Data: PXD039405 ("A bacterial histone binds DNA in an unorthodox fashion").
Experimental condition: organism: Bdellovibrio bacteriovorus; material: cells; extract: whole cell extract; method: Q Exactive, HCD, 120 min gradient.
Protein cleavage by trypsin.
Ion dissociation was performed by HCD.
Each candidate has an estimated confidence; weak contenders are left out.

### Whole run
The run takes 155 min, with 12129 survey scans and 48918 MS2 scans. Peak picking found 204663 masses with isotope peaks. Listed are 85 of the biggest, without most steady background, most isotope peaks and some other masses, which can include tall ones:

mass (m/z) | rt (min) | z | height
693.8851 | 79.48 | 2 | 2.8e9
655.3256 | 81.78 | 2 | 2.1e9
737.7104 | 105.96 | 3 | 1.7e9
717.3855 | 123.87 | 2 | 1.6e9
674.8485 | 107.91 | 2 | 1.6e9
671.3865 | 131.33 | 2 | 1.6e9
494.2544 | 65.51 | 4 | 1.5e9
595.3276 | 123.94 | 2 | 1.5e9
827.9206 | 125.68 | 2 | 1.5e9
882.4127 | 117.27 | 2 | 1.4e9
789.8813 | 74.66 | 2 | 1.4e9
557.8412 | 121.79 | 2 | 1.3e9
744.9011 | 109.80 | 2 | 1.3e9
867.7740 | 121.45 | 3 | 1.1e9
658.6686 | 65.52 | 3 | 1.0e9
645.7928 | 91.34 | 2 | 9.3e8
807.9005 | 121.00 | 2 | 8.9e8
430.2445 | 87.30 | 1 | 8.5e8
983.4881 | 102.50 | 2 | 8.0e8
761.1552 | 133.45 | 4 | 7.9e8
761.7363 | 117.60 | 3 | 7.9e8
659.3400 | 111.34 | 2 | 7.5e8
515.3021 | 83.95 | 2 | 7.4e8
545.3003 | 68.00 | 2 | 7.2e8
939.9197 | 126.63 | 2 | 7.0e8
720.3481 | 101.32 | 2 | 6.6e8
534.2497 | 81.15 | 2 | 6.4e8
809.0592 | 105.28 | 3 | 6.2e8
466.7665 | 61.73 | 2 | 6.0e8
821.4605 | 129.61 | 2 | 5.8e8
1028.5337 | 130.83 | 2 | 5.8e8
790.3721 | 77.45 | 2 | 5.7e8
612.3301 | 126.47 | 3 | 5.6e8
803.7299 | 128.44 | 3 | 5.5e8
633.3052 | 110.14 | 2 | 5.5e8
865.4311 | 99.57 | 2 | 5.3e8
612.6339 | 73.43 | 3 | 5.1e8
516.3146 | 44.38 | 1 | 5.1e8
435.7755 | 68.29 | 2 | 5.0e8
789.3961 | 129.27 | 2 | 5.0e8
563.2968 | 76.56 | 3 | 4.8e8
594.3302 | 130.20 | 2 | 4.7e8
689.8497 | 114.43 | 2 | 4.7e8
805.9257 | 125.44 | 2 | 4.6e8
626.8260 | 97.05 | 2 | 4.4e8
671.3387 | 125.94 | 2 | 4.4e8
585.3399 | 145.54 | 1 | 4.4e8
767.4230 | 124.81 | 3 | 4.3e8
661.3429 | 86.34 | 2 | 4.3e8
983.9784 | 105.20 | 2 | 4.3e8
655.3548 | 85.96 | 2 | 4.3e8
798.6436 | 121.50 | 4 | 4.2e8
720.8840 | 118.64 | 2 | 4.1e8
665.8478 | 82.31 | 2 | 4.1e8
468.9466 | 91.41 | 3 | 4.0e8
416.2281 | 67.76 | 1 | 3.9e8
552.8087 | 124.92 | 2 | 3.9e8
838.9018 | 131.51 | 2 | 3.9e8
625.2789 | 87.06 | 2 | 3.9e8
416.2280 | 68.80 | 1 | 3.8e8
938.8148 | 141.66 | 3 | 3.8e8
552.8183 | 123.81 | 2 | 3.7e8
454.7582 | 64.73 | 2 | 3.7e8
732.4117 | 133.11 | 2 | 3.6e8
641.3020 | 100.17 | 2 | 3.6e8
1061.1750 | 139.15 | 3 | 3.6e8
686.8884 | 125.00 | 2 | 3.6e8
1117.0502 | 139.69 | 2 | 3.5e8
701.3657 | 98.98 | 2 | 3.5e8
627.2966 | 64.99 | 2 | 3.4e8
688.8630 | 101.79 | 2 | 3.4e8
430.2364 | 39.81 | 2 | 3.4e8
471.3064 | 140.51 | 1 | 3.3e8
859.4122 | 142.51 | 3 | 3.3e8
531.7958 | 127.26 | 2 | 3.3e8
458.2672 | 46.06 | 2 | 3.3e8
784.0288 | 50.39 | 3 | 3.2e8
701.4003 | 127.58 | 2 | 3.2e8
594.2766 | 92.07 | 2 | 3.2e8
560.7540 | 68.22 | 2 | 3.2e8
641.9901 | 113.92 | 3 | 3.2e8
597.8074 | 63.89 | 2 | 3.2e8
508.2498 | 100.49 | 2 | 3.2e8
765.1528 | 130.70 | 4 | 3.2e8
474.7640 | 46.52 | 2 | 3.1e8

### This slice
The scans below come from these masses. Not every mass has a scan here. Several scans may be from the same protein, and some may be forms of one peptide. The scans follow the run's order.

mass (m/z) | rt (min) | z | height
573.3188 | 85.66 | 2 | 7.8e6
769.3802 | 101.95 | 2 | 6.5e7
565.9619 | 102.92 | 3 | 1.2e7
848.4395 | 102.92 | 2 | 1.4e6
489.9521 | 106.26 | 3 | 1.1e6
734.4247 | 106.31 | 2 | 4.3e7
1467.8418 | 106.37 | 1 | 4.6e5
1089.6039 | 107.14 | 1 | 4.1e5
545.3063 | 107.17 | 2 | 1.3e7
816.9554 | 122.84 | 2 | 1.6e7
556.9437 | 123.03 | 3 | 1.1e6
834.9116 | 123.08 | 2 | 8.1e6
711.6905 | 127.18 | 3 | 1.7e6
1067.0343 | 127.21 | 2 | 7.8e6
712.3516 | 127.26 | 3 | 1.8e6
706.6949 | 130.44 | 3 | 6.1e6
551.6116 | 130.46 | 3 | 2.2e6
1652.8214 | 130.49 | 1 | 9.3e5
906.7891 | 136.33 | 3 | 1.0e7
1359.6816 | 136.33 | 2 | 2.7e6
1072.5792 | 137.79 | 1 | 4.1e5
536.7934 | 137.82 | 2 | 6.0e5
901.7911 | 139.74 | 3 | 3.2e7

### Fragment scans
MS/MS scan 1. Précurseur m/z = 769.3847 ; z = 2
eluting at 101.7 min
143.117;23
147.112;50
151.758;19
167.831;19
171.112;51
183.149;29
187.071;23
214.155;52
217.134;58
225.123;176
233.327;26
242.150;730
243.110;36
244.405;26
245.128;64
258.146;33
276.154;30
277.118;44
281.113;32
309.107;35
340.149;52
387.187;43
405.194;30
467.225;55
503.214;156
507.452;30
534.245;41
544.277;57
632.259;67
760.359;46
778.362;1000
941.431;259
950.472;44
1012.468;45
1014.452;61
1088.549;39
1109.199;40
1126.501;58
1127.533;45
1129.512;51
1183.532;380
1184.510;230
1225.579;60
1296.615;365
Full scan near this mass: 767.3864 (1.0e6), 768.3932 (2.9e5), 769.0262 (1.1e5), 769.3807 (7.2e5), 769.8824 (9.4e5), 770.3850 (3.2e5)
Peptide: IQIGNAYPFEEEK, probability 90%
Fragment ions: 778.362 is y6, 242.150 is b2, 1183.532 is y10, 1296.615 is y11, 941.431 is y7, 225.123 is b2-NH3, 503.214 is PFEE internal, 632.259 is PFEEE internal, 245.128 is PF internal, 217.134 is PF-CO internal, 1126.501 is y9, 214.155 is a2, 171.112 is IG internal, 147.112 is y1, 760.359 is y6-H2O, 1012.468 is y8, 277.118 is FE internal, 387.187 is y3-H2O, 534.245 is y4, 243.110 is GNA internal, 258.146 is y2-H2O, 405.194 is y3, 276.154 is y2, 143.117 is IG-CO internal

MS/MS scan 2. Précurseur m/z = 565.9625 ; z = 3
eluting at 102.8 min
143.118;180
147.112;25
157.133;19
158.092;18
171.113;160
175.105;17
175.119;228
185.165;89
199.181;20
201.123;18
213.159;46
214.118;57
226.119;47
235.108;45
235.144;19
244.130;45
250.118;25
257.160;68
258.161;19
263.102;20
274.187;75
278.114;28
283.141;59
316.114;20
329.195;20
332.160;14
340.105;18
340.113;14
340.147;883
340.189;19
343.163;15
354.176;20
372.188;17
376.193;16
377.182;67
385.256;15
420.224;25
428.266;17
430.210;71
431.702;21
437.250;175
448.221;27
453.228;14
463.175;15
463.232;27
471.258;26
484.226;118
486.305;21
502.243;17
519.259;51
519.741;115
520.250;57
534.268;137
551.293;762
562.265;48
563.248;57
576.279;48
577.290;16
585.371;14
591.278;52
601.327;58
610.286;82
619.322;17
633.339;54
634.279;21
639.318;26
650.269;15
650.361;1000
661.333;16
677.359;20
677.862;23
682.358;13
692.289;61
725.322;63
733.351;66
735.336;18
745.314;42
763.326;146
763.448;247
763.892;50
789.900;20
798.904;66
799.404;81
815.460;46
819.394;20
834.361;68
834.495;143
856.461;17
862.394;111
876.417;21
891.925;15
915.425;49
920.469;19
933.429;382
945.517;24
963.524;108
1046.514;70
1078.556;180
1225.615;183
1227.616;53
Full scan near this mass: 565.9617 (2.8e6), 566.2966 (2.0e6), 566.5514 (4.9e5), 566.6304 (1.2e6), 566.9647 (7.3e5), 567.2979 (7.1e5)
Peptide: VAGDKFDEAIVNYVR, probability 99%
Fragment ions: 650.361 is y5, 551.293 is y4, 933.429 is b9, 763.448 is y6, 175.119 is y1, 1225.615 is y10, 1078.556 is y9, 143.118 is a2, 437.250 is y3, 171.113 is b2, 534.268 is y4-NH3, 862.394 is b8, 963.524 is y8, 185.165 is IV-CO internal, 799.404 is y14(2+) isotope, 274.187 is y2, 1046.514 is b10, 257.160 is y2-NH3, 377.182 is VNY internal, 798.904 is y14(2+), 733.351 is b7, 214.118 is VN internal, 633.339 is y5-NH3, 915.425 is b9-H2O, 213.159 is IV internal, 235.108 is FD-CO internal, 244.130 is DK internal, 278.114 is NY internal, 448.221 is GDKF internal, 471.258 is b5, 250.118 is NY-CO internal, 420.224 is y3-NH3, 945.517 is y8-H2O, 677.862 is y11(2+) isotope, 431.702 is b8(2+), 789.900 is y14-H2O(2+), 677.359 is y11(2+), 316.114 is DEA internal, 263.102 is FD internal, 158.092 is y1-NH3, 372.188 is AGDK internal, 343.163 is b4

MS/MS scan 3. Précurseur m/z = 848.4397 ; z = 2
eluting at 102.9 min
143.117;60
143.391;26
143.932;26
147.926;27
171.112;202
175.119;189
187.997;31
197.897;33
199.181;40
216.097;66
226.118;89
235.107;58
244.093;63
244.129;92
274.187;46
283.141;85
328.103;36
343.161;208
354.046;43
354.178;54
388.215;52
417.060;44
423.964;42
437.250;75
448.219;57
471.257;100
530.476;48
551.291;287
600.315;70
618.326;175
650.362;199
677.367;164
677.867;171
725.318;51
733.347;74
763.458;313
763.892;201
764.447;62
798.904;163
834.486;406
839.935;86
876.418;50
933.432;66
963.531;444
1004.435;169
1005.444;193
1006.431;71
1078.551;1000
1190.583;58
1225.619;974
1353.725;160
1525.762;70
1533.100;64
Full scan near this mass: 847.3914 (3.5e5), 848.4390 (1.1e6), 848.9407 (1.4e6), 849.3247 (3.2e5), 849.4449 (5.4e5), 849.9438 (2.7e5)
Same neutral mass as scan 2, in a different charge state and at about the same time. The peaks in common include that scan's y3, y4, y5, y8, y9, y10, y11(2+) and y14(2+).
Peptide: VAGDKFDEAIVNYVR, probability 99%
Fragment ions: 1078.551 is y9, 1225.619 is y10, 963.531 is y8, 834.486 is y7, 551.291 is y4, 343.161 is b4, 171.112 is b2, 650.362 is y5, 175.119 is y1, 618.326 is b6, 677.867 is y11(2+) isotope, 677.367 is y11(2+), 798.904 is y14(2+), 1353.725 is y11, 471.257 is b5, 244.129 is DK internal, 839.935 is precursor-NH3(2+), 437.250 is y3, 733.347 is b7, 1525.762 is y13, 600.315 is b6-H2O, 933.432 is b9, 244.093 is AGD internal, 143.117 is a2, 448.219 is GDKF internal, 274.187 is y2

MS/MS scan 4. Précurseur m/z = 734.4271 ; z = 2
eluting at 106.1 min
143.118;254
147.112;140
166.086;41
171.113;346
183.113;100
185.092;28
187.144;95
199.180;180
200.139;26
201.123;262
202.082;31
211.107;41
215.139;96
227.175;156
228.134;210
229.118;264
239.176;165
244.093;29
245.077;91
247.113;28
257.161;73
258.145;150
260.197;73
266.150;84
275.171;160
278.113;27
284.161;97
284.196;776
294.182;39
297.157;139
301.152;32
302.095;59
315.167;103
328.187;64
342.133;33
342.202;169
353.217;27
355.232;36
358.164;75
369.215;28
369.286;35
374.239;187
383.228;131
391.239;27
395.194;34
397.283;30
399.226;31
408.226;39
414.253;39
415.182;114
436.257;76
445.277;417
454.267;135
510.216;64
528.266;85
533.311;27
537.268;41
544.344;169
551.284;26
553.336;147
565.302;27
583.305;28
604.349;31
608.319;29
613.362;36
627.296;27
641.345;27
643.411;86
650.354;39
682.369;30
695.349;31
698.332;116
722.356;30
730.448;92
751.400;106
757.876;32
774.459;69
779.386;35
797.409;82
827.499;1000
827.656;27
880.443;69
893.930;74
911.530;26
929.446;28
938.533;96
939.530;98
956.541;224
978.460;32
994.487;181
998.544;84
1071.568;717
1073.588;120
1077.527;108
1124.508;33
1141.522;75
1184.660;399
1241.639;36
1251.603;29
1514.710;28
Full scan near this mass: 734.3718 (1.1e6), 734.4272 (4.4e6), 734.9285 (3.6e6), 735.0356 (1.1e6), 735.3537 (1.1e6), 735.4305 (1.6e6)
Peptide: GIILDEPSVVAVQK, probability 99%
Fragment ions: 827.499 is y8, 284.196 is b3, 1071.568 is y10, 445.277 is y4, 1184.660 is y11, 171.113 is b2, 143.118 is a2, 956.541 is y9, 228.134 is VQ internal, 374.239 is y3, 199.180 is II-CO internal, 544.344 is y5, 342.202 is ILD internal, 275.171 is y2, 227.175 is II internal, 258.145 is y2-NH3, 553.336 is PSVVAV internal, 147.112 is y1, 454.267 is PSVVA internal, 383.228 is PSVV internal, 939.530 is y9-H2O isotope, 284.161 is PSV internal, 938.533 is y9-H2O, 730.448 is y7, 245.077 is DE internal, 643.411 is y6, 266.150 is PSV-H2O internal, 358.164 is LDE internal, 257.161 is y2-H2O, 414.253 is y8(2+), 369.286 is a4, 342.133 is DEP internal, 397.283 is b4, 185.092 is PS internal, 641.345 is b6, 200.139 is VQ-CO internal
Likely interfering peptide: DIVM(ox)NETLENFK [z=2] - 229.118 is b2, 294.182 is y2, 328.187 is b3, 408.226 is y3, 537.268 is y4, 650.354 is y5, 751.400 is y6, 880.443 is y7, 994.487 is y8, 1141.522 is y9

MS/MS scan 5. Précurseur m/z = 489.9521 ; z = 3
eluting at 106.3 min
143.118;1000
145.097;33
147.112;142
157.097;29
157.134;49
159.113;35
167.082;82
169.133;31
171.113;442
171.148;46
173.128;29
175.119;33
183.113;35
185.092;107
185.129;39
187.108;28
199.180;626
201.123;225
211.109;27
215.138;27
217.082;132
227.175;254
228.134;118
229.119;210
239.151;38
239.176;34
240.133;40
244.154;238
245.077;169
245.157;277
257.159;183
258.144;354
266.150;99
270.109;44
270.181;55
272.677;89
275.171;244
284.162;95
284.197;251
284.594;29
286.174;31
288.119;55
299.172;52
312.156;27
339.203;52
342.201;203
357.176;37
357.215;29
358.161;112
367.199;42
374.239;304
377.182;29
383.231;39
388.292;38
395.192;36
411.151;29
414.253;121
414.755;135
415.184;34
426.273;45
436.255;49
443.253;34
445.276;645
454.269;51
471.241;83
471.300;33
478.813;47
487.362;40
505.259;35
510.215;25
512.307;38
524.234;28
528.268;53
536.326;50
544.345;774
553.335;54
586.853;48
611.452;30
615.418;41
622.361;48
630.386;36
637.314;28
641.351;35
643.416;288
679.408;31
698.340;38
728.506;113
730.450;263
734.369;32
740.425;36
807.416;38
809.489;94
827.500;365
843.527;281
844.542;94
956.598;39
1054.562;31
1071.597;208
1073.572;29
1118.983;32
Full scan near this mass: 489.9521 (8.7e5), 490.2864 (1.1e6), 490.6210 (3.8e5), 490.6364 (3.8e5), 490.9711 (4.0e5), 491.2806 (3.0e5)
Same neutral mass as scan 4, at another charge and at about the same time. Shared peaks include scan 4's y2, y3, y4, y5, y6, y7, y8 and y8(2+).
Peptide: GIILDEPSVVAVQK, probability 99%
Fragment ions: 143.118 is a2, 544.345 is y5, 445.276 is y4, 171.113 is b2, 827.500 is y8, 258.144 is y2-NH3, 374.239 is y3, 643.416 is y6, 730.450 is y7, 284.197 is b3, 275.171 is y2, 201.123 is LD-CO internal, 229.119 is LD internal, 342.201 is ILD internal, 257.159 is y2-H2O, 245.077 is DE internal, 147.112 is y1, 217.082 is DE-CO internal, 414.253 is y8(2+), 228.134 is VQ internal, 358.161 is LDE internal, 185.092 is PS internal, 266.150 is PSV-H2O internal, 284.162 is PSV internal, 809.489 is y8-H2O, 272.677 is y5(2+), 167.082 is PS-H2O internal, 270.181 is VVA internal, 553.335 is PSVVAV internal, 299.172 is AVQ internal, 454.269 is PSVVA internal, 383.231 is PSVV internal, 512.307 is b5, 159.113 is SV-CO internal, 641.351 is b6, 286.174 is SVV internal, 157.097 is PS-CO internal, 357.215 is y3-NH3, 187.108 is SV internal
Likely interfering peptide: LLATDIDLQVLKK [z=3] - 227.175 is b2, 388.292 is y3, 487.362 is y4, 615.418 is y5, 728.506 is y6, 843.527 is y7

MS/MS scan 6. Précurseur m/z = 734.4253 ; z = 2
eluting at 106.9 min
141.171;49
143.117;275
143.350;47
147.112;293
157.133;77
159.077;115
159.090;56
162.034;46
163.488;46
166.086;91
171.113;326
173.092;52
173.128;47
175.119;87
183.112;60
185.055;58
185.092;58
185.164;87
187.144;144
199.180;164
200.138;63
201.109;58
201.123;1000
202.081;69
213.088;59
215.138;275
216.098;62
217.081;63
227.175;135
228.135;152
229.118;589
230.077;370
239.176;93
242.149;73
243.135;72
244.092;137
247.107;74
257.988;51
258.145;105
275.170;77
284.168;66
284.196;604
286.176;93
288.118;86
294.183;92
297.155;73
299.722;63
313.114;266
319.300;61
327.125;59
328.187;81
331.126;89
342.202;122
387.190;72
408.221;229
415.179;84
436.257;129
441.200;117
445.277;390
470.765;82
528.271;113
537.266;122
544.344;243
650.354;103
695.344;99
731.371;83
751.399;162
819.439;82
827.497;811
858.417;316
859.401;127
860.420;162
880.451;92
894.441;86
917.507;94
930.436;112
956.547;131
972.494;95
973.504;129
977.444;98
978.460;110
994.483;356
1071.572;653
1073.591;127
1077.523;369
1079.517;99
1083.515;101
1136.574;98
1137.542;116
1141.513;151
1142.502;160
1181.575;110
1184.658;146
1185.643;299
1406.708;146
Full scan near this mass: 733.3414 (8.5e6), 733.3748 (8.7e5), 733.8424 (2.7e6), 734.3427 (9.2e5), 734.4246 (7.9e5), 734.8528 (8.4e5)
The same neutral mass as scan 5, at another charge. Shared peaks include scan 5's b2, b3, y1, y2, y4, y5 and y8.
Peptide: GIILDEPSVVAVQK, probability 99%
Fragment ions: 827.497 is y8, 1071.572 is y10, 284.196 is b3, 445.277 is y4, 171.113 is b2, 147.112 is y1, 143.117 is a2, 544.344 is y5, 1184.658 is y11, 956.547 is y9, 342.202 is ILD internal, 258.145 is y2-NH3, 286.176 is SVV internal, 275.170 is y2
Likely interfering peptide: DIVM(ox)NETLENFK [z=2] - 229.118 is b2, 294.183 is y2, 328.187 is b3, 408.221 is y3, 537.266 is y4, 650.354 is y5, 751.399 is y6, 994.483 is y8, 1141.513 is y9

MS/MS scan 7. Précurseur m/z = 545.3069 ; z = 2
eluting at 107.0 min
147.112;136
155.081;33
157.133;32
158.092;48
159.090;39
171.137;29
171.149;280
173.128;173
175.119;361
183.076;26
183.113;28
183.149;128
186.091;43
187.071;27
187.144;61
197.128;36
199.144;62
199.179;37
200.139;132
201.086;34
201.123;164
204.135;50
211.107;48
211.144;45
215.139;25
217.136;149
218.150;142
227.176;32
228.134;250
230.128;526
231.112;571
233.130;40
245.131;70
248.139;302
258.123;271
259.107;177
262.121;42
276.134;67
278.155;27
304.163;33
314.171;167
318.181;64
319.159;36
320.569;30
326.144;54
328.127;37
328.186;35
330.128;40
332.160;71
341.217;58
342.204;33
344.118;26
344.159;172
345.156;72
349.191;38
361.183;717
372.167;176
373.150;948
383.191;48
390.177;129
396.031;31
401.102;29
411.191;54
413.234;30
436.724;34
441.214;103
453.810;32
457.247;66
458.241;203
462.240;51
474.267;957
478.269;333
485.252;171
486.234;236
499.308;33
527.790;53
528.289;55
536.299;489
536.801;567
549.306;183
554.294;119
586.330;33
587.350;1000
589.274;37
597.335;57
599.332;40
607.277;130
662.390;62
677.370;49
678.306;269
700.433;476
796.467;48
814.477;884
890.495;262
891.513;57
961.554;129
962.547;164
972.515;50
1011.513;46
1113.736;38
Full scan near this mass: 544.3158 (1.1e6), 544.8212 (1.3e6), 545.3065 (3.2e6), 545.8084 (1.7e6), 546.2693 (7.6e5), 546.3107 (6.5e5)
Peptide: QFNLLIGER, probability 99%
Fragment ions: 587.350 is y5, 474.267 is y4, 373.150 is b3-NH3, 814.477 is y7, 361.183 is y3, 536.801 is precursor-H2O(2+) isotope, 536.299 is precursor-H2O(2+), 700.433 is y6, 175.119 is y1, 248.139 is a2, 258.123 is b2-H2O, 228.134 is NL internal, 486.234 is b4-NH3, 259.107 is b2-NH3, 372.167 is b3-H2O, 344.159 is y3-NH3, 485.252 is b4-H2O, 200.139 is NL-CO internal, 961.554 is y8, 390.177 is b3, 276.134 is b2, 341.217 is NLL internal, 796.467 is y7-H2O, 158.092 is y1-NH3, 262.121 is FN internal, 199.179 is LL-CO internal, 342.204 is y6-NH3(2+), 304.163 is y2, 227.176 is LL internal, 187.071 is GE internal
Likely interfering peptide: VVDLLAPYAK [z=2] - 147.112 is y1, 199.144 is b2, 218.150 is y2, 314.171 is b3, 478.269 is y4, 549.306 is y5, 662.390 is y6, 890.495 is y8

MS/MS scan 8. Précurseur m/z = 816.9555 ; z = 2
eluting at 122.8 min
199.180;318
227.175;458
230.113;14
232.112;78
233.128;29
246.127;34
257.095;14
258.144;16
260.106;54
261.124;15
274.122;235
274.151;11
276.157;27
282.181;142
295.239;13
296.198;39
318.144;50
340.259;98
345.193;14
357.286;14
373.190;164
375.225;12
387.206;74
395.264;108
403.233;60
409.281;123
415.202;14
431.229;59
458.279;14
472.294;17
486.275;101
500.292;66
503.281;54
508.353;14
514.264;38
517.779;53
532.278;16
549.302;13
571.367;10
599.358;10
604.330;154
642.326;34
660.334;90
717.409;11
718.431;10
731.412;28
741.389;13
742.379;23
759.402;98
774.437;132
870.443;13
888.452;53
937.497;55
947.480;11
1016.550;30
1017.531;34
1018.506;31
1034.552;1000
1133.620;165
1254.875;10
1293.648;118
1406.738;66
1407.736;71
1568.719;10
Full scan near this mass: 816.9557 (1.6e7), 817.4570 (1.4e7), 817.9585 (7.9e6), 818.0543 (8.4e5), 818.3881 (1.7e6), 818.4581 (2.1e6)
Peptide: IIIC(cam)VPYGITQVEK, probability 99%
Fragment ions: 1034.552 is y9, 227.175 is b2, 199.180 is a2, 274.122 is IC(cam) internal, 1133.620 is y10, 373.190 is IC(cam)V internal, 604.330 is y5, 774.437 is y7, 1293.648 is y11, 486.275 is IIC(cam)V internal, 340.259 is b3, 660.334 is PYGITQ internal, 232.112 is C(cam)V-CO internal, 387.206 is IIC(cam) internal, 1407.736 is y12 isotope, 500.292 is b4, 1406.738 is y12, 431.229 is PYGI internal, 937.497 is y8, 260.106 is C(cam)V internal, 503.281 is y4, 517.779 is y9(2+), 318.144 is PYG internal, 246.127 is IC(cam)-CO internal, 1017.531 is y9-NH3, 1016.550 is y9-H2O, 233.128 is PY-CO internal, 276.157 is y2, 472.294 is a4, 532.278 is PYGIT internal, 258.144 is y2-H2O, 261.124 is PY internal, 230.113 is TQ internal, 375.225 is y3, 717.409 is y6, 599.358 is b5, 571.367 is a5

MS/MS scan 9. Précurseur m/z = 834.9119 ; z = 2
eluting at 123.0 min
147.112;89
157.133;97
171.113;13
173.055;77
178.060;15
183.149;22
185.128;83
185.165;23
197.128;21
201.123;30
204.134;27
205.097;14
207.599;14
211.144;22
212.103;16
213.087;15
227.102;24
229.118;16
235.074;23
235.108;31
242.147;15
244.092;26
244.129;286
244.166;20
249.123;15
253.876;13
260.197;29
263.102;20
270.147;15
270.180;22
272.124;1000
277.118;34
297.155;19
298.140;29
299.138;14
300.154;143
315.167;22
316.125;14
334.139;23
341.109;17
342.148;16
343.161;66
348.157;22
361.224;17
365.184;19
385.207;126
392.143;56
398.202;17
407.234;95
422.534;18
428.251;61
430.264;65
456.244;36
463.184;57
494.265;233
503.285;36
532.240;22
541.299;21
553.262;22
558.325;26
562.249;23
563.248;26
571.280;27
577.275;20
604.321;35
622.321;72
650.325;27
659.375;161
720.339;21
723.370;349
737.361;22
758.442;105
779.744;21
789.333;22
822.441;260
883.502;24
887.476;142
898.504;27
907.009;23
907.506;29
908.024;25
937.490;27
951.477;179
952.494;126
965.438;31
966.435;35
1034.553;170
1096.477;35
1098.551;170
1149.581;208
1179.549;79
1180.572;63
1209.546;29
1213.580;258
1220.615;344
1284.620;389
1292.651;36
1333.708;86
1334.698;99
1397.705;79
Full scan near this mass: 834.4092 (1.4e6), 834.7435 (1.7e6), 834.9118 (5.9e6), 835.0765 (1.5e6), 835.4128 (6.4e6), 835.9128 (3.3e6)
Peptide: DGVIADFEVTQSM(ox)LK, probability 99%
Fragment ions: 272.124 is b3, 1284.620 is y11, 723.370 is y6, 1220.615 is y11-CH4SO, 244.129 is a3, 822.441 is y7, 1213.580 is y10, 494.265 is y4, 1149.581 is y10-CH4SO, 951.477 is y8, 1034.553 is y9-CH4SO, 1098.551 is y9, 659.375 is y6-CH4SO, 300.154 is IAD internal, 385.207 is b4, 758.442 is y7-CH4SO, 157.133 is IA-CO internal, 407.234 is y3, 147.112 is y1, 1333.708 is y12-CH4SO, 185.128 is IA internal, 1397.705 is y12, 173.055 is b2, 622.321 is y5, 430.264 is y4-CH4SO, 428.251 is a5, 463.184 is ADFE internal, 392.143 is DFE internal, 456.244 is b5, 604.321 is y5-H2O, 277.118 is FE internal, 235.108 is DF-CO internal, 201.123 is VT internal, 260.197 is y2, 571.280 is b6, 558.325 is y5-CH4SO, 334.139 is ADF internal, 235.074 is SM(ox) internal, 348.157 is SM(ox)L internal, 270.180 is GVI internal, 553.262 is b6-H2O, 263.102 is DF internal, 229.118 is EV internal, 249.123 is FE-CO internal

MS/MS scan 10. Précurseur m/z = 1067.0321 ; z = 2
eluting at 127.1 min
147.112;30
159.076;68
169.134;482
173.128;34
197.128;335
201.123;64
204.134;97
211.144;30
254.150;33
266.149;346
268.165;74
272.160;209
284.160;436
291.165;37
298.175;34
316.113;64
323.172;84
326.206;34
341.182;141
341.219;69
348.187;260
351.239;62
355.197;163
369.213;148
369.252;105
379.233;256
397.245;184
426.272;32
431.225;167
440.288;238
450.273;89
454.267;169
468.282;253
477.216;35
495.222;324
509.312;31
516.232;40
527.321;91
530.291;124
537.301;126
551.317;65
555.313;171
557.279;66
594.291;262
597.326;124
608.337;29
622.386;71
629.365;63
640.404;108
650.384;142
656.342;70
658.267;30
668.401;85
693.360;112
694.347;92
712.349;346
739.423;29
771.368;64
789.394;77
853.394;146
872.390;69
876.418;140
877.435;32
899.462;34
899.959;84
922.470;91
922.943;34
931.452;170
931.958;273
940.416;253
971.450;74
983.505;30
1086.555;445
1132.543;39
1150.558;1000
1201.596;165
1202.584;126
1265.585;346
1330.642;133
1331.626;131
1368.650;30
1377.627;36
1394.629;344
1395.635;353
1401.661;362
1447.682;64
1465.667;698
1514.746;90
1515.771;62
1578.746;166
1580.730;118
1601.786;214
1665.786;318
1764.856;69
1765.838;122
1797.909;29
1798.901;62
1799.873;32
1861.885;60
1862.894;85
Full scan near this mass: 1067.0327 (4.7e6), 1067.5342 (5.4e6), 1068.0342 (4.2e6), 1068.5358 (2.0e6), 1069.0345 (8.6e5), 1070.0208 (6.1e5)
Peptide: TGLPVSIAEDPLSC(cam)VVM(ox)GSGK, probability 99%
Fragment ions: 1150.558 is y11, 1465.667 is y14, 169.134 is PV-CO internal, 1086.555 is y11-CH4SO, 284.160 is PVS internal, 1401.661 is y14-CH4SO, 1395.635 is y13 isotope, 266.149 is PVS-H2O internal, 1265.585 is y12, 1394.629 is y13, 197.128 is PV internal, 495.222 is y5, 1665.786 is y16, 931.958 is y18(2+) isotope, 594.291 is y6, 348.187 is y4, 940.416 is y9, 468.282 is b5, 440.288 is a5, 1601.786 is y16-CH4SO, 272.160 is b3, 397.245 is LPVS internal, 555.313 is b6, 931.452 is y18(2+), 431.225 is y5-CH4SO, 1578.746 is y15, 369.213 is b4, 853.394 is y8, 650.384 is b7-H2O, 876.418 is y9-CH4SO, 537.301 is b6-H2O, 530.291 is y6-CH4SO, 597.326 is PVSIAE internal, 693.360 is y7, 640.404 is a7, 204.134 is y2, 527.321 is a6, 1514.746 is y15-CH4SO, 450.273 is b5-H2O, 668.401 is b7, 1862.894 is y18 isotope, 789.394 is y8-CH4SO, 268.165 is GLP internal, 656.342 is PLSC(cam)VV internal, 1764.856 is y17, 341.219 is a4, 159.076 is b2, 316.113 is AED internal, 201.123 is SI internal, 629.365 is y7-CH4SO, 1861.885 is y18, 1132.543 is y11-H2O, 291.165 is y3, 477.216 is y5-H2O, 298.175 is PLS internal, 922.943 is y18-NH3(2+), 173.128 is SI-CO internal, 254.150 is b3-H2O, 211.144 is LP internal, 983.505 is b10, 147.112 is y1, 1797.909 is y18-CH4SO

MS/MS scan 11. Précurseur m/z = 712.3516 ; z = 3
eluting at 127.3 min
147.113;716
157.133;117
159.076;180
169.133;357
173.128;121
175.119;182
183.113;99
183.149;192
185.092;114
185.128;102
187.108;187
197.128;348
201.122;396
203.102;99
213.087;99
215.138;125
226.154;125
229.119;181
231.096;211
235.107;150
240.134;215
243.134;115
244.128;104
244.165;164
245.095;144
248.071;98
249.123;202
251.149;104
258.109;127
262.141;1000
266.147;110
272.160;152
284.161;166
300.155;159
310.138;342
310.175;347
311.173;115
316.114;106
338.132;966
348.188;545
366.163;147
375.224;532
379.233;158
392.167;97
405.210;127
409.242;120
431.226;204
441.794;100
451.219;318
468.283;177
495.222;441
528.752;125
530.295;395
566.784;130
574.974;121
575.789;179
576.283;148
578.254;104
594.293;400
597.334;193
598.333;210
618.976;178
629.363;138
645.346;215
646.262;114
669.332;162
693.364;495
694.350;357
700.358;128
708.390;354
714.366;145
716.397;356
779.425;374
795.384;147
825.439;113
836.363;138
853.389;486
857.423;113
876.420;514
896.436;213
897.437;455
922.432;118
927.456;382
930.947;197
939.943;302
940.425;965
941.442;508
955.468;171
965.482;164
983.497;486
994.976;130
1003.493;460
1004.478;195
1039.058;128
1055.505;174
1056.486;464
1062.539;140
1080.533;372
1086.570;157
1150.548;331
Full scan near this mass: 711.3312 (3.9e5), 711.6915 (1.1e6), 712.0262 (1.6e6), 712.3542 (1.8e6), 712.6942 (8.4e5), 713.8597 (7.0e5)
Peptide: TGLPVSIAEDPLSC(cam)VVM(ox)GSGK with an M+2 precursor, probability 90%
Fragment ions: 940.425 is y9, 147.113 is y1, 348.188 is y4, 876.420 is y9-CH4SO, 693.364 is y7, 983.497 is b10, 853.389 is y8, 495.222 is y5, 594.293 is y6, 530.295 is y6-CH4SO, 1150.548 is y11, 431.226 is y5-CH4SO, 187.108 is y2-NH3, 159.076 is b2, 575.789 is y11(2+), 468.283 is b5, 284.161 is PVS internal, 244.165 is a3, 965.482 is b10-H2O, 1086.570 is y11-CH4SO, 272.160 is b3, 576.283 is y6-H2O, 1062.539 is b11-H2O, 629.363 is y7-CH4SO, 836.363 is y8-NH3, 566.784 is y11-H2O(2+), 316.114 is AED internal

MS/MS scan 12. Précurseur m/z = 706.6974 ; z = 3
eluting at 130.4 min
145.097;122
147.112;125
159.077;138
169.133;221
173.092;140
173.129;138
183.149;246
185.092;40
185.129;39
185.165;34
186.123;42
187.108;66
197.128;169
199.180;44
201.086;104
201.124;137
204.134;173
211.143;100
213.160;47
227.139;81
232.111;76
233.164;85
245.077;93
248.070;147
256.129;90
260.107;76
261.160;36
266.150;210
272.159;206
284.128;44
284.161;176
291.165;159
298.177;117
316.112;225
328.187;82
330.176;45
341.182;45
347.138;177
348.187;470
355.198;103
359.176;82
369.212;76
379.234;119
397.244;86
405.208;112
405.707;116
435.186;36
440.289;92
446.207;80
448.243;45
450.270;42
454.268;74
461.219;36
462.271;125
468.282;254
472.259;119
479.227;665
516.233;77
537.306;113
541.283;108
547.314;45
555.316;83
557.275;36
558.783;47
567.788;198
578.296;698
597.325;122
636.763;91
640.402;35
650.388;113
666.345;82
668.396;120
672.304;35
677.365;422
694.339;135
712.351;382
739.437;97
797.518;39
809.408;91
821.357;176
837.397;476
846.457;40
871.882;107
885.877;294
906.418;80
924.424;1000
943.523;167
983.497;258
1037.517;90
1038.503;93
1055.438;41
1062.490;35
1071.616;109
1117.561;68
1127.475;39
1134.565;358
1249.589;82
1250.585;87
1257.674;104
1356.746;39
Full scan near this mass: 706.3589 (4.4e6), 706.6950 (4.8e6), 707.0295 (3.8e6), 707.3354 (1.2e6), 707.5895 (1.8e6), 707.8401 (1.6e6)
Peptide: TGLPVSIAEDPLSC(cam)VVMGSGK with an M+1 precursor, probability 90%
Fragment ions: 924.424 is y9, 578.296 is y6, 479.227 is y5, 837.397 is y8, 348.187 is y4, 677.365 is y7, 1134.565 is y11, 983.497 is b10, 468.282 is b5, 183.149 is LP-CO internal, 316.112 is AED internal, 169.133 is PV-CO internal, 266.150 is PVS-H2O internal, 272.159 is b3, 567.788 is y11(2+), 347.138 is SC(cam)V internal, 284.161 is PVS internal, 204.134 is y2, 197.128 is PV internal, 291.165 is y3, 248.070 is SC(cam) internal, 173.092 is AE-CO internal, 173.129 is SI-CO internal, 159.077 is b2, 201.124 is SI internal, 147.112 is y1, 597.325 is PVSIAE internal, 668.396 is b7, 298.177 is PLS internal, 650.388 is b7-H2O, 537.306 is b6-H2O, 201.086 is AE internal, 211.143 is LP internal, 739.437 is b8, 245.077 is ED internal, 440.289 is a5, 1037.517 is y10, 1250.585 is y12 isotope, 397.244 is LPVS internal, 555.316 is b6, 359.176 is C(cam)VV internal, 1249.589 is y12, 446.207 is SC(cam)VV internal, 906.418 is y9-H2O, 232.111 is C(cam)V-CO internal, 369.212 is b4, 260.107 is C(cam)V internal, 187.108 is y2-NH3, 558.783 is y11-H2O(2+), 330.176 is y4-H2O, 186.123 is y2-H2O, 450.270 is b5-H2O, 185.129 is IA internal, 461.219 is y5-H2O, 557.275 is PLSC(cam)V internal, 640.402 is a7

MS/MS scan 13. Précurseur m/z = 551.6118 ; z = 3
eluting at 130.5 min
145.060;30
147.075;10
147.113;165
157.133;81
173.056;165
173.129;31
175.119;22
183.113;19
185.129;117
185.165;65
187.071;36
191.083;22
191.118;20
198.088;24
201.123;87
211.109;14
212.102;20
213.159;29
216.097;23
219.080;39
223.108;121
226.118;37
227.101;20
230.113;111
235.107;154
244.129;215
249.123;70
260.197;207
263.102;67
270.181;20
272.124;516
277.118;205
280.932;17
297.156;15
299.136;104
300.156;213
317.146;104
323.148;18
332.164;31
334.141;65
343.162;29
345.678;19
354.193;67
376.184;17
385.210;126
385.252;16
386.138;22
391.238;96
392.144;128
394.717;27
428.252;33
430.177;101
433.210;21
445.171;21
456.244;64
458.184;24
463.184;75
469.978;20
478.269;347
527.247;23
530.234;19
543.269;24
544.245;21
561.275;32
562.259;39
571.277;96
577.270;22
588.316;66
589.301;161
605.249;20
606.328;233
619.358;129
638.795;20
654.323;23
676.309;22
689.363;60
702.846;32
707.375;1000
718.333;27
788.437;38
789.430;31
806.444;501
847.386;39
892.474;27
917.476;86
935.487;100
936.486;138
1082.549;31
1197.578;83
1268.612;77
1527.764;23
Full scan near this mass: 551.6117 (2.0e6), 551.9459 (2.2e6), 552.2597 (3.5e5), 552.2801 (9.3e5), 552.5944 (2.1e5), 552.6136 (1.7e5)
Against scan 9, this peptide measures about 16.00 Da lighter. Shared peaks include that scan's b2, b3, b4, b5, b6, y1 and y2. Shifted by that mass: that scan's y3 to 391.238, y4 to 478.269, y5 to 606.328, y6 to 707.375, y7 to 806.444.
Peptide: DGVIADFEVTQSMLK, probability 99%
Fragment ions: 707.375 is y6, 272.124 is b3, 806.444 is y7, 478.269 is y4, 606.328 is y5, 244.129 is a3, 300.156 is IAD internal, 260.197 is y2, 277.118 is FE internal, 147.113 is y1, 173.056 is b2, 589.301 is y5-NH3, 235.107 is DF-CO internal, 392.144 is DFE internal, 385.210 is b4, 185.129 is IA internal, 230.113 is TQ internal, 317.146 is TQS internal, 299.136 is TQS-H2O internal, 935.487 is y8, 391.238 is y3, 571.277 is b6, 201.123 is VT internal, 917.476 is y8-H2O, 1197.578 is y10, 157.133 is IA-CO internal, 1268.612 is y11, 463.184 is ADFE internal, 249.123 is FE-CO internal, 263.102 is DF internal, 354.193 is y6(2+), 588.316 is y5-H2O, 185.165 is VI-CO internal, 334.141 is ADF internal, 456.244 is b5, 689.363 is y6-H2O, 219.080 is SM internal, 847.386 is b8, 788.437 is y7-H2O, 187.071 is AD internal, 428.252 is a5, 1082.549 is y9, 173.129 is VT-CO internal, 332.164 is SML internal, 145.060 is a2, 213.159 is VI internal, 718.333 is b7, 394.717 is y7-H2O(2+), 198.088 is QS-H2O internal, 216.097 is QS internal, 191.083 is SM-CO internal, 212.102 is TQ-H2O internal, 270.181 is GVI internal, 345.678 is y6-NH3(2+), 183.113 is VT-H2O internal, 376.184 is FEV internal

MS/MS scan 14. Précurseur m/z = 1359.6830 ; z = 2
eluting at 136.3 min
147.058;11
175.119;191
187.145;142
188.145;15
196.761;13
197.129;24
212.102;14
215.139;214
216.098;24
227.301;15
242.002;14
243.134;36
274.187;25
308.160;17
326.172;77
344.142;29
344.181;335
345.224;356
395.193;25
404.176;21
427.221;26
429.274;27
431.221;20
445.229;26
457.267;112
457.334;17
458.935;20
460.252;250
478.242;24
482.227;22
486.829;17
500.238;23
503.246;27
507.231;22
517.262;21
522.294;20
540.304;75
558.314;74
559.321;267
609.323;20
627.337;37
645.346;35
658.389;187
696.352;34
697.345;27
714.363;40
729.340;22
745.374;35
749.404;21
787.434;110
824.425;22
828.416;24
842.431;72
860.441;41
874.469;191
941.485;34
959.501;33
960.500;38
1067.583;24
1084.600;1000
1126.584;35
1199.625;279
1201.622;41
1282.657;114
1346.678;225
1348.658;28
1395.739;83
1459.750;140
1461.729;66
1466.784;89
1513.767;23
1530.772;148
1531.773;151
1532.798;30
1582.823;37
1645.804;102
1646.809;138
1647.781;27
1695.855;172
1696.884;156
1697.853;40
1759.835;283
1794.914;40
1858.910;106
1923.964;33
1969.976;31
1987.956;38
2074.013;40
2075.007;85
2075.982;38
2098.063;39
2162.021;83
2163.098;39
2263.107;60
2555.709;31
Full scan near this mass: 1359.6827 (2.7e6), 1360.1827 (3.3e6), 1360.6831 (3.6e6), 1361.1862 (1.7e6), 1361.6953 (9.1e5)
Peptide: TIEITSSQVNDALM(ox)DPLSEVVDAVR, probability 99%
Fragment ions: 1084.600 is y10, 345.224 is y3, 344.181 is b3, 1759.835 is y16, 1199.625 is y11, 559.321 is y5, 460.252 is y4, 1346.678 is y12, 215.139 is b2, 175.119 is y1, 874.469 is y8, 658.389 is y6, 1695.855 is y16-CH4SO, 1531.773 is y14 isotope, 1530.772 is y14, 187.145 is a2, 1459.750 is y13, 1646.809 is y15 isotope, 1282.657 is y12-CH4SO, 457.267 is b4, 787.434 is y7, 1858.910 is y17, 1645.804 is y15, 1466.784 is y14-CH4SO, 2075.007 is y19 isotope, 326.172 is b3-H2O, 540.304 is b5-H2O, 558.314 is b5, 842.431 is b8-H2O, 860.441 is b8, 2074.013 is y19, 714.363 is b7-H2O, 1794.914 is y17-CH4SO, 960.500 is b9 isotope, 627.337 is b6-H2O, 243.134 is IE internal, 645.346 is b6, 941.485 is b9-H2O, 959.501 is b9, 1969.976 is y18-NH3, 429.274 is a4, 427.221 is PLSE internal, 274.187 is y2, 1067.583 is y10-NH3, 216.098 is SQ internal, 197.129 is b2-H2O, 1513.767 is y14-NH3, 404.176 is TSSQ internal

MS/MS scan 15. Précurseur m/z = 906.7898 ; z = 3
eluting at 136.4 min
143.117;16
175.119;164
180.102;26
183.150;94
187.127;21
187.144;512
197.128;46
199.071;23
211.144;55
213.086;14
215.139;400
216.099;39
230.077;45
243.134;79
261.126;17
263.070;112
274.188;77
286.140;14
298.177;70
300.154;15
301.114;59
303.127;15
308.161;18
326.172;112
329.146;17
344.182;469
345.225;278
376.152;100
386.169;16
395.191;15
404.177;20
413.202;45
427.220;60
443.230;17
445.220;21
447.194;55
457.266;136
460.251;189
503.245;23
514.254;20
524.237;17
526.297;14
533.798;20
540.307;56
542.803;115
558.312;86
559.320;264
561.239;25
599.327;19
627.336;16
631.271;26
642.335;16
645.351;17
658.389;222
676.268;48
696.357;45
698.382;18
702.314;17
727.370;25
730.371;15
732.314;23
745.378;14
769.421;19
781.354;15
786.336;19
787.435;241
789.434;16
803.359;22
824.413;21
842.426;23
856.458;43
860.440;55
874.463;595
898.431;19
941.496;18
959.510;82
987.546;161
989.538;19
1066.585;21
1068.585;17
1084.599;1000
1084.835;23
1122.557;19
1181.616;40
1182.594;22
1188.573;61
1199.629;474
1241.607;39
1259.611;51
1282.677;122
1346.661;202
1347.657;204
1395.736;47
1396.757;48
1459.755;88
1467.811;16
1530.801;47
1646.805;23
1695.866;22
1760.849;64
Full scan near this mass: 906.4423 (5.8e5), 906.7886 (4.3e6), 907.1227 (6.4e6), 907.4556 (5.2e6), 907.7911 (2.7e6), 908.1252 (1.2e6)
Same neutral mass as scan 14, at another charge and at about the same time. The peaks in common include that scan's y5, y6, y7, y8, y10, y11, y12 and y13.
Peptide: TIEITSSQVNDALM(ox)DPLSEVVDAVR, probability 99%
Fragment ions: 1084.599 is y10, 874.463 is y8, 187.144 is a2, 1199.629 is y11, 344.182 is b3, 215.139 is b2, 345.225 is y3, 559.320 is y5, 787.435 is y7, 658.389 is y6, 1347.657 is y12 isotope, 1346.661 is y12, 460.251 is y4, 175.119 is y1, 987.546 is y9, 457.266 is b4, 542.803 is y10(2+), 263.070 is M(ox)D internal, 326.172 is b3-H2O, 376.152 is LM(ox)D internal, 183.150 is PL-CO internal, 1459.755 is y13, 558.312 is b5, 959.510 is b9, 243.134 is IE internal, 274.188 is y2, 298.177 is PLS internal, 1188.573 is b11, 427.220 is PLSE internal, 301.114 is NDA internal, 540.307 is b5-H2O, 211.144 is PL internal, 447.194 is DALM(ox) internal, 860.440 is b8, 1259.611 is b12, 197.128 is b2-H2O, 413.202 is DPLS internal, 230.077 is ND internal, 856.458 is y8-H2O, 1181.616 is y11-H2O, 1241.607 is b12-H2O, 216.099 is SQ internal, 842.426 is b8-H2O, 1695.866 is y16-CH4SO, 1182.594 is y11-NH3, 1066.585 is y10-H2O, 404.177 is TSSQ internal, 533.798 is y10-H2O(2+), 769.421 is y7-H2O, 698.382 is y13-CH4SO(2+), 941.496 is b9-H2O, 261.126 is LM(ox) internal, 443.230 is y4-NH3, 329.146 is VND internal, 645.351 is b6, 627.336 is b6-H2O, 730.371 is y13(2+), 303.127 is SSQ internal, 300.154 is DAL internal, 213.086 is DP internal, 286.140 is VDA internal

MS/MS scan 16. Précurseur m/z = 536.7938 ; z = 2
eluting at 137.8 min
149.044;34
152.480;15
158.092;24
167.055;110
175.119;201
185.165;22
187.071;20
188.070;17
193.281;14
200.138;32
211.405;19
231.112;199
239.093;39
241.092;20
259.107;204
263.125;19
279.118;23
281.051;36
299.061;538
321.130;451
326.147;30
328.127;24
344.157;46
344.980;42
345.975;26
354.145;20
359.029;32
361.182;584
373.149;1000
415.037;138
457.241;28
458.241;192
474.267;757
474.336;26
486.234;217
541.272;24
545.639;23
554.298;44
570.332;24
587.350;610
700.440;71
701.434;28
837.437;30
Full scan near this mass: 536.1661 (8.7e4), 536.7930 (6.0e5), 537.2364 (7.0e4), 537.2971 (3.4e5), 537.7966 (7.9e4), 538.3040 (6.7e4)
Against scan 7, this peptide measures about 17.03 Da lighter. Shared peaks include that scan's y1, y3, y4, y5 and y6. Shifted by that mass: scan 7's b2 to 259.107, b3 to 373.149.
Peptide: (pyro)-QFNLLIGER, probability 99%
Fragment ions: 373.149 is b3, 474.267 is y4, 587.350 is y5, 361.182 is y3, 486.234 is b4, 259.107 is b2, 175.119 is y1, 231.112 is a2, 458.241 is a4, 700.440 is y6, 344.157 is y3-NH3, 457.241 is y4-NH3, 158.092 is y1-NH3, 187.071 is GE internal

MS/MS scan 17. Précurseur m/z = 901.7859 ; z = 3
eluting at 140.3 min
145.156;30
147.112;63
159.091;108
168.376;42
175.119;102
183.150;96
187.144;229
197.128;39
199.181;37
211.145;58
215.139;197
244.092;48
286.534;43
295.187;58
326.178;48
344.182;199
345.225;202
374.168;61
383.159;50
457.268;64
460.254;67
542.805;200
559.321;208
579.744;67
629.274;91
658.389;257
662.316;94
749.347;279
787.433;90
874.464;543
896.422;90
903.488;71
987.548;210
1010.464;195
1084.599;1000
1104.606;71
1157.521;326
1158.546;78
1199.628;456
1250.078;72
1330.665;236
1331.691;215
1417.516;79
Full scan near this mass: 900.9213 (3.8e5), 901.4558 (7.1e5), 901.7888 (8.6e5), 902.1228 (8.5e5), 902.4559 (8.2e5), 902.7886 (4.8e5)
Relative to scan 15, this peptide measures about 15.01 Da lighter. The peaks in common include scan 15's y5, y6, y7, y8, y9, y10, y10(2+) and y11.
Peptide: TIEITSSQVN(deam)DALMDPLSEVVDAVR, probability 65%; or TIEITSSQ(deam)VNDALMDPLSEVVDAVR, probability 15%; or TIEITSSQVNDALMDPLSEVVDAVR with an M+1 precursor, probability 5%
Deamidation and a 13C precursor both add about 1 Da.
Fragment ions, taking the likeliest candidate: 1084.599 is y10, 874.464 is y8, 1199.628 is y11, 658.389 is y6, 1330.665 is y12, 187.144 is a2, 987.548 is y9, 559.321 is y5, 345.225 is y3, 542.805 is y10(2+), 344.182 is b3, 215.139 is b2, 175.119 is y1, 183.150 is PL-CO internal, 787.433 is y7, 460.254 is y4, 457.268 is b4, 211.145 is PL internal, 197.128 is b2-H2O

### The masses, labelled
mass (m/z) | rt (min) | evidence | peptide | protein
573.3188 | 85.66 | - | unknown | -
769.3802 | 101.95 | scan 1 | IQIGNAYPFEEEK | mreB
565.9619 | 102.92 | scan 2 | VAGDKFDEAIVNYVR | mreB
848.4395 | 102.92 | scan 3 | VAGDKFDEAIVNYVR | mreB
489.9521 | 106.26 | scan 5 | GIILDEPSVVAVQK | mreB
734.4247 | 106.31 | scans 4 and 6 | GIILDEPSVVAVQK | mreB
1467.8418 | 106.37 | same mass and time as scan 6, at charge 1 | GIILDEPSVVAVQK | mreB
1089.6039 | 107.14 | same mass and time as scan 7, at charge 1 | QFNLLIGER | mreB
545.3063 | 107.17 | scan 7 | QFNLLIGER | mreB
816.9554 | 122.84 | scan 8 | IIIC(cam)VPYGITQVEK | mreB
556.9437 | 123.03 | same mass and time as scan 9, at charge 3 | DGVIADFEVTQSM(ox)LK | mreB
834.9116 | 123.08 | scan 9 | DGVIADFEVTQSM(ox)LK | mreB
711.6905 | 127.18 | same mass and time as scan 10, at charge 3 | TGLPVSIAEDPLSC(cam)VVM(ox)GSGK | mreB
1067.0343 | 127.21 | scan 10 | TGLPVSIAEDPLSC(cam)VVM(ox)GSGK | mreB
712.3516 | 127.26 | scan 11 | TGLPVSIAEDPLSC(cam)VVM(ox)GSGK with an M+2 precursor | mreB
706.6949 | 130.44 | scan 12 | TGLPVSIAEDPLSC(cam)VVMGSGK with an M+1 precursor | mreB
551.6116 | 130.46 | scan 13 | DGVIADFEVTQSMLK | mreB
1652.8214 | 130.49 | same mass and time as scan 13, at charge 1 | DGVIADFEVTQSMLK | mreB
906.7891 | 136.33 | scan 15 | TIEITSSQVNDALM(ox)DPLSEVVDAVR | mreB
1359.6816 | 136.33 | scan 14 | TIEITSSQVNDALM(ox)DPLSEVVDAVR | mreB
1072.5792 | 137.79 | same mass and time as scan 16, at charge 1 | (pyro)-QFNLLIGER | mreB
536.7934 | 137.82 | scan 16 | (pyro)-QFNLLIGER | mreB
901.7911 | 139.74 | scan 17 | TIEITSSQVN(deam)DALMDPLSEVVDAVR (uncertain) | mreB

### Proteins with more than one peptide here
- Scans 1, 2, 3, 4, 5, 6, 7, 8, 9, 10, 11, 12, 13, 14, 15, 16 and 17: 8 peptides of Cell shape-determining protein MreB (mreB, Q6MR84). These scans cover residues 48-61, 96-110, 128-141, 207-221, 223-231, 238-250, 266-290 and 329-349 of its 363 residues.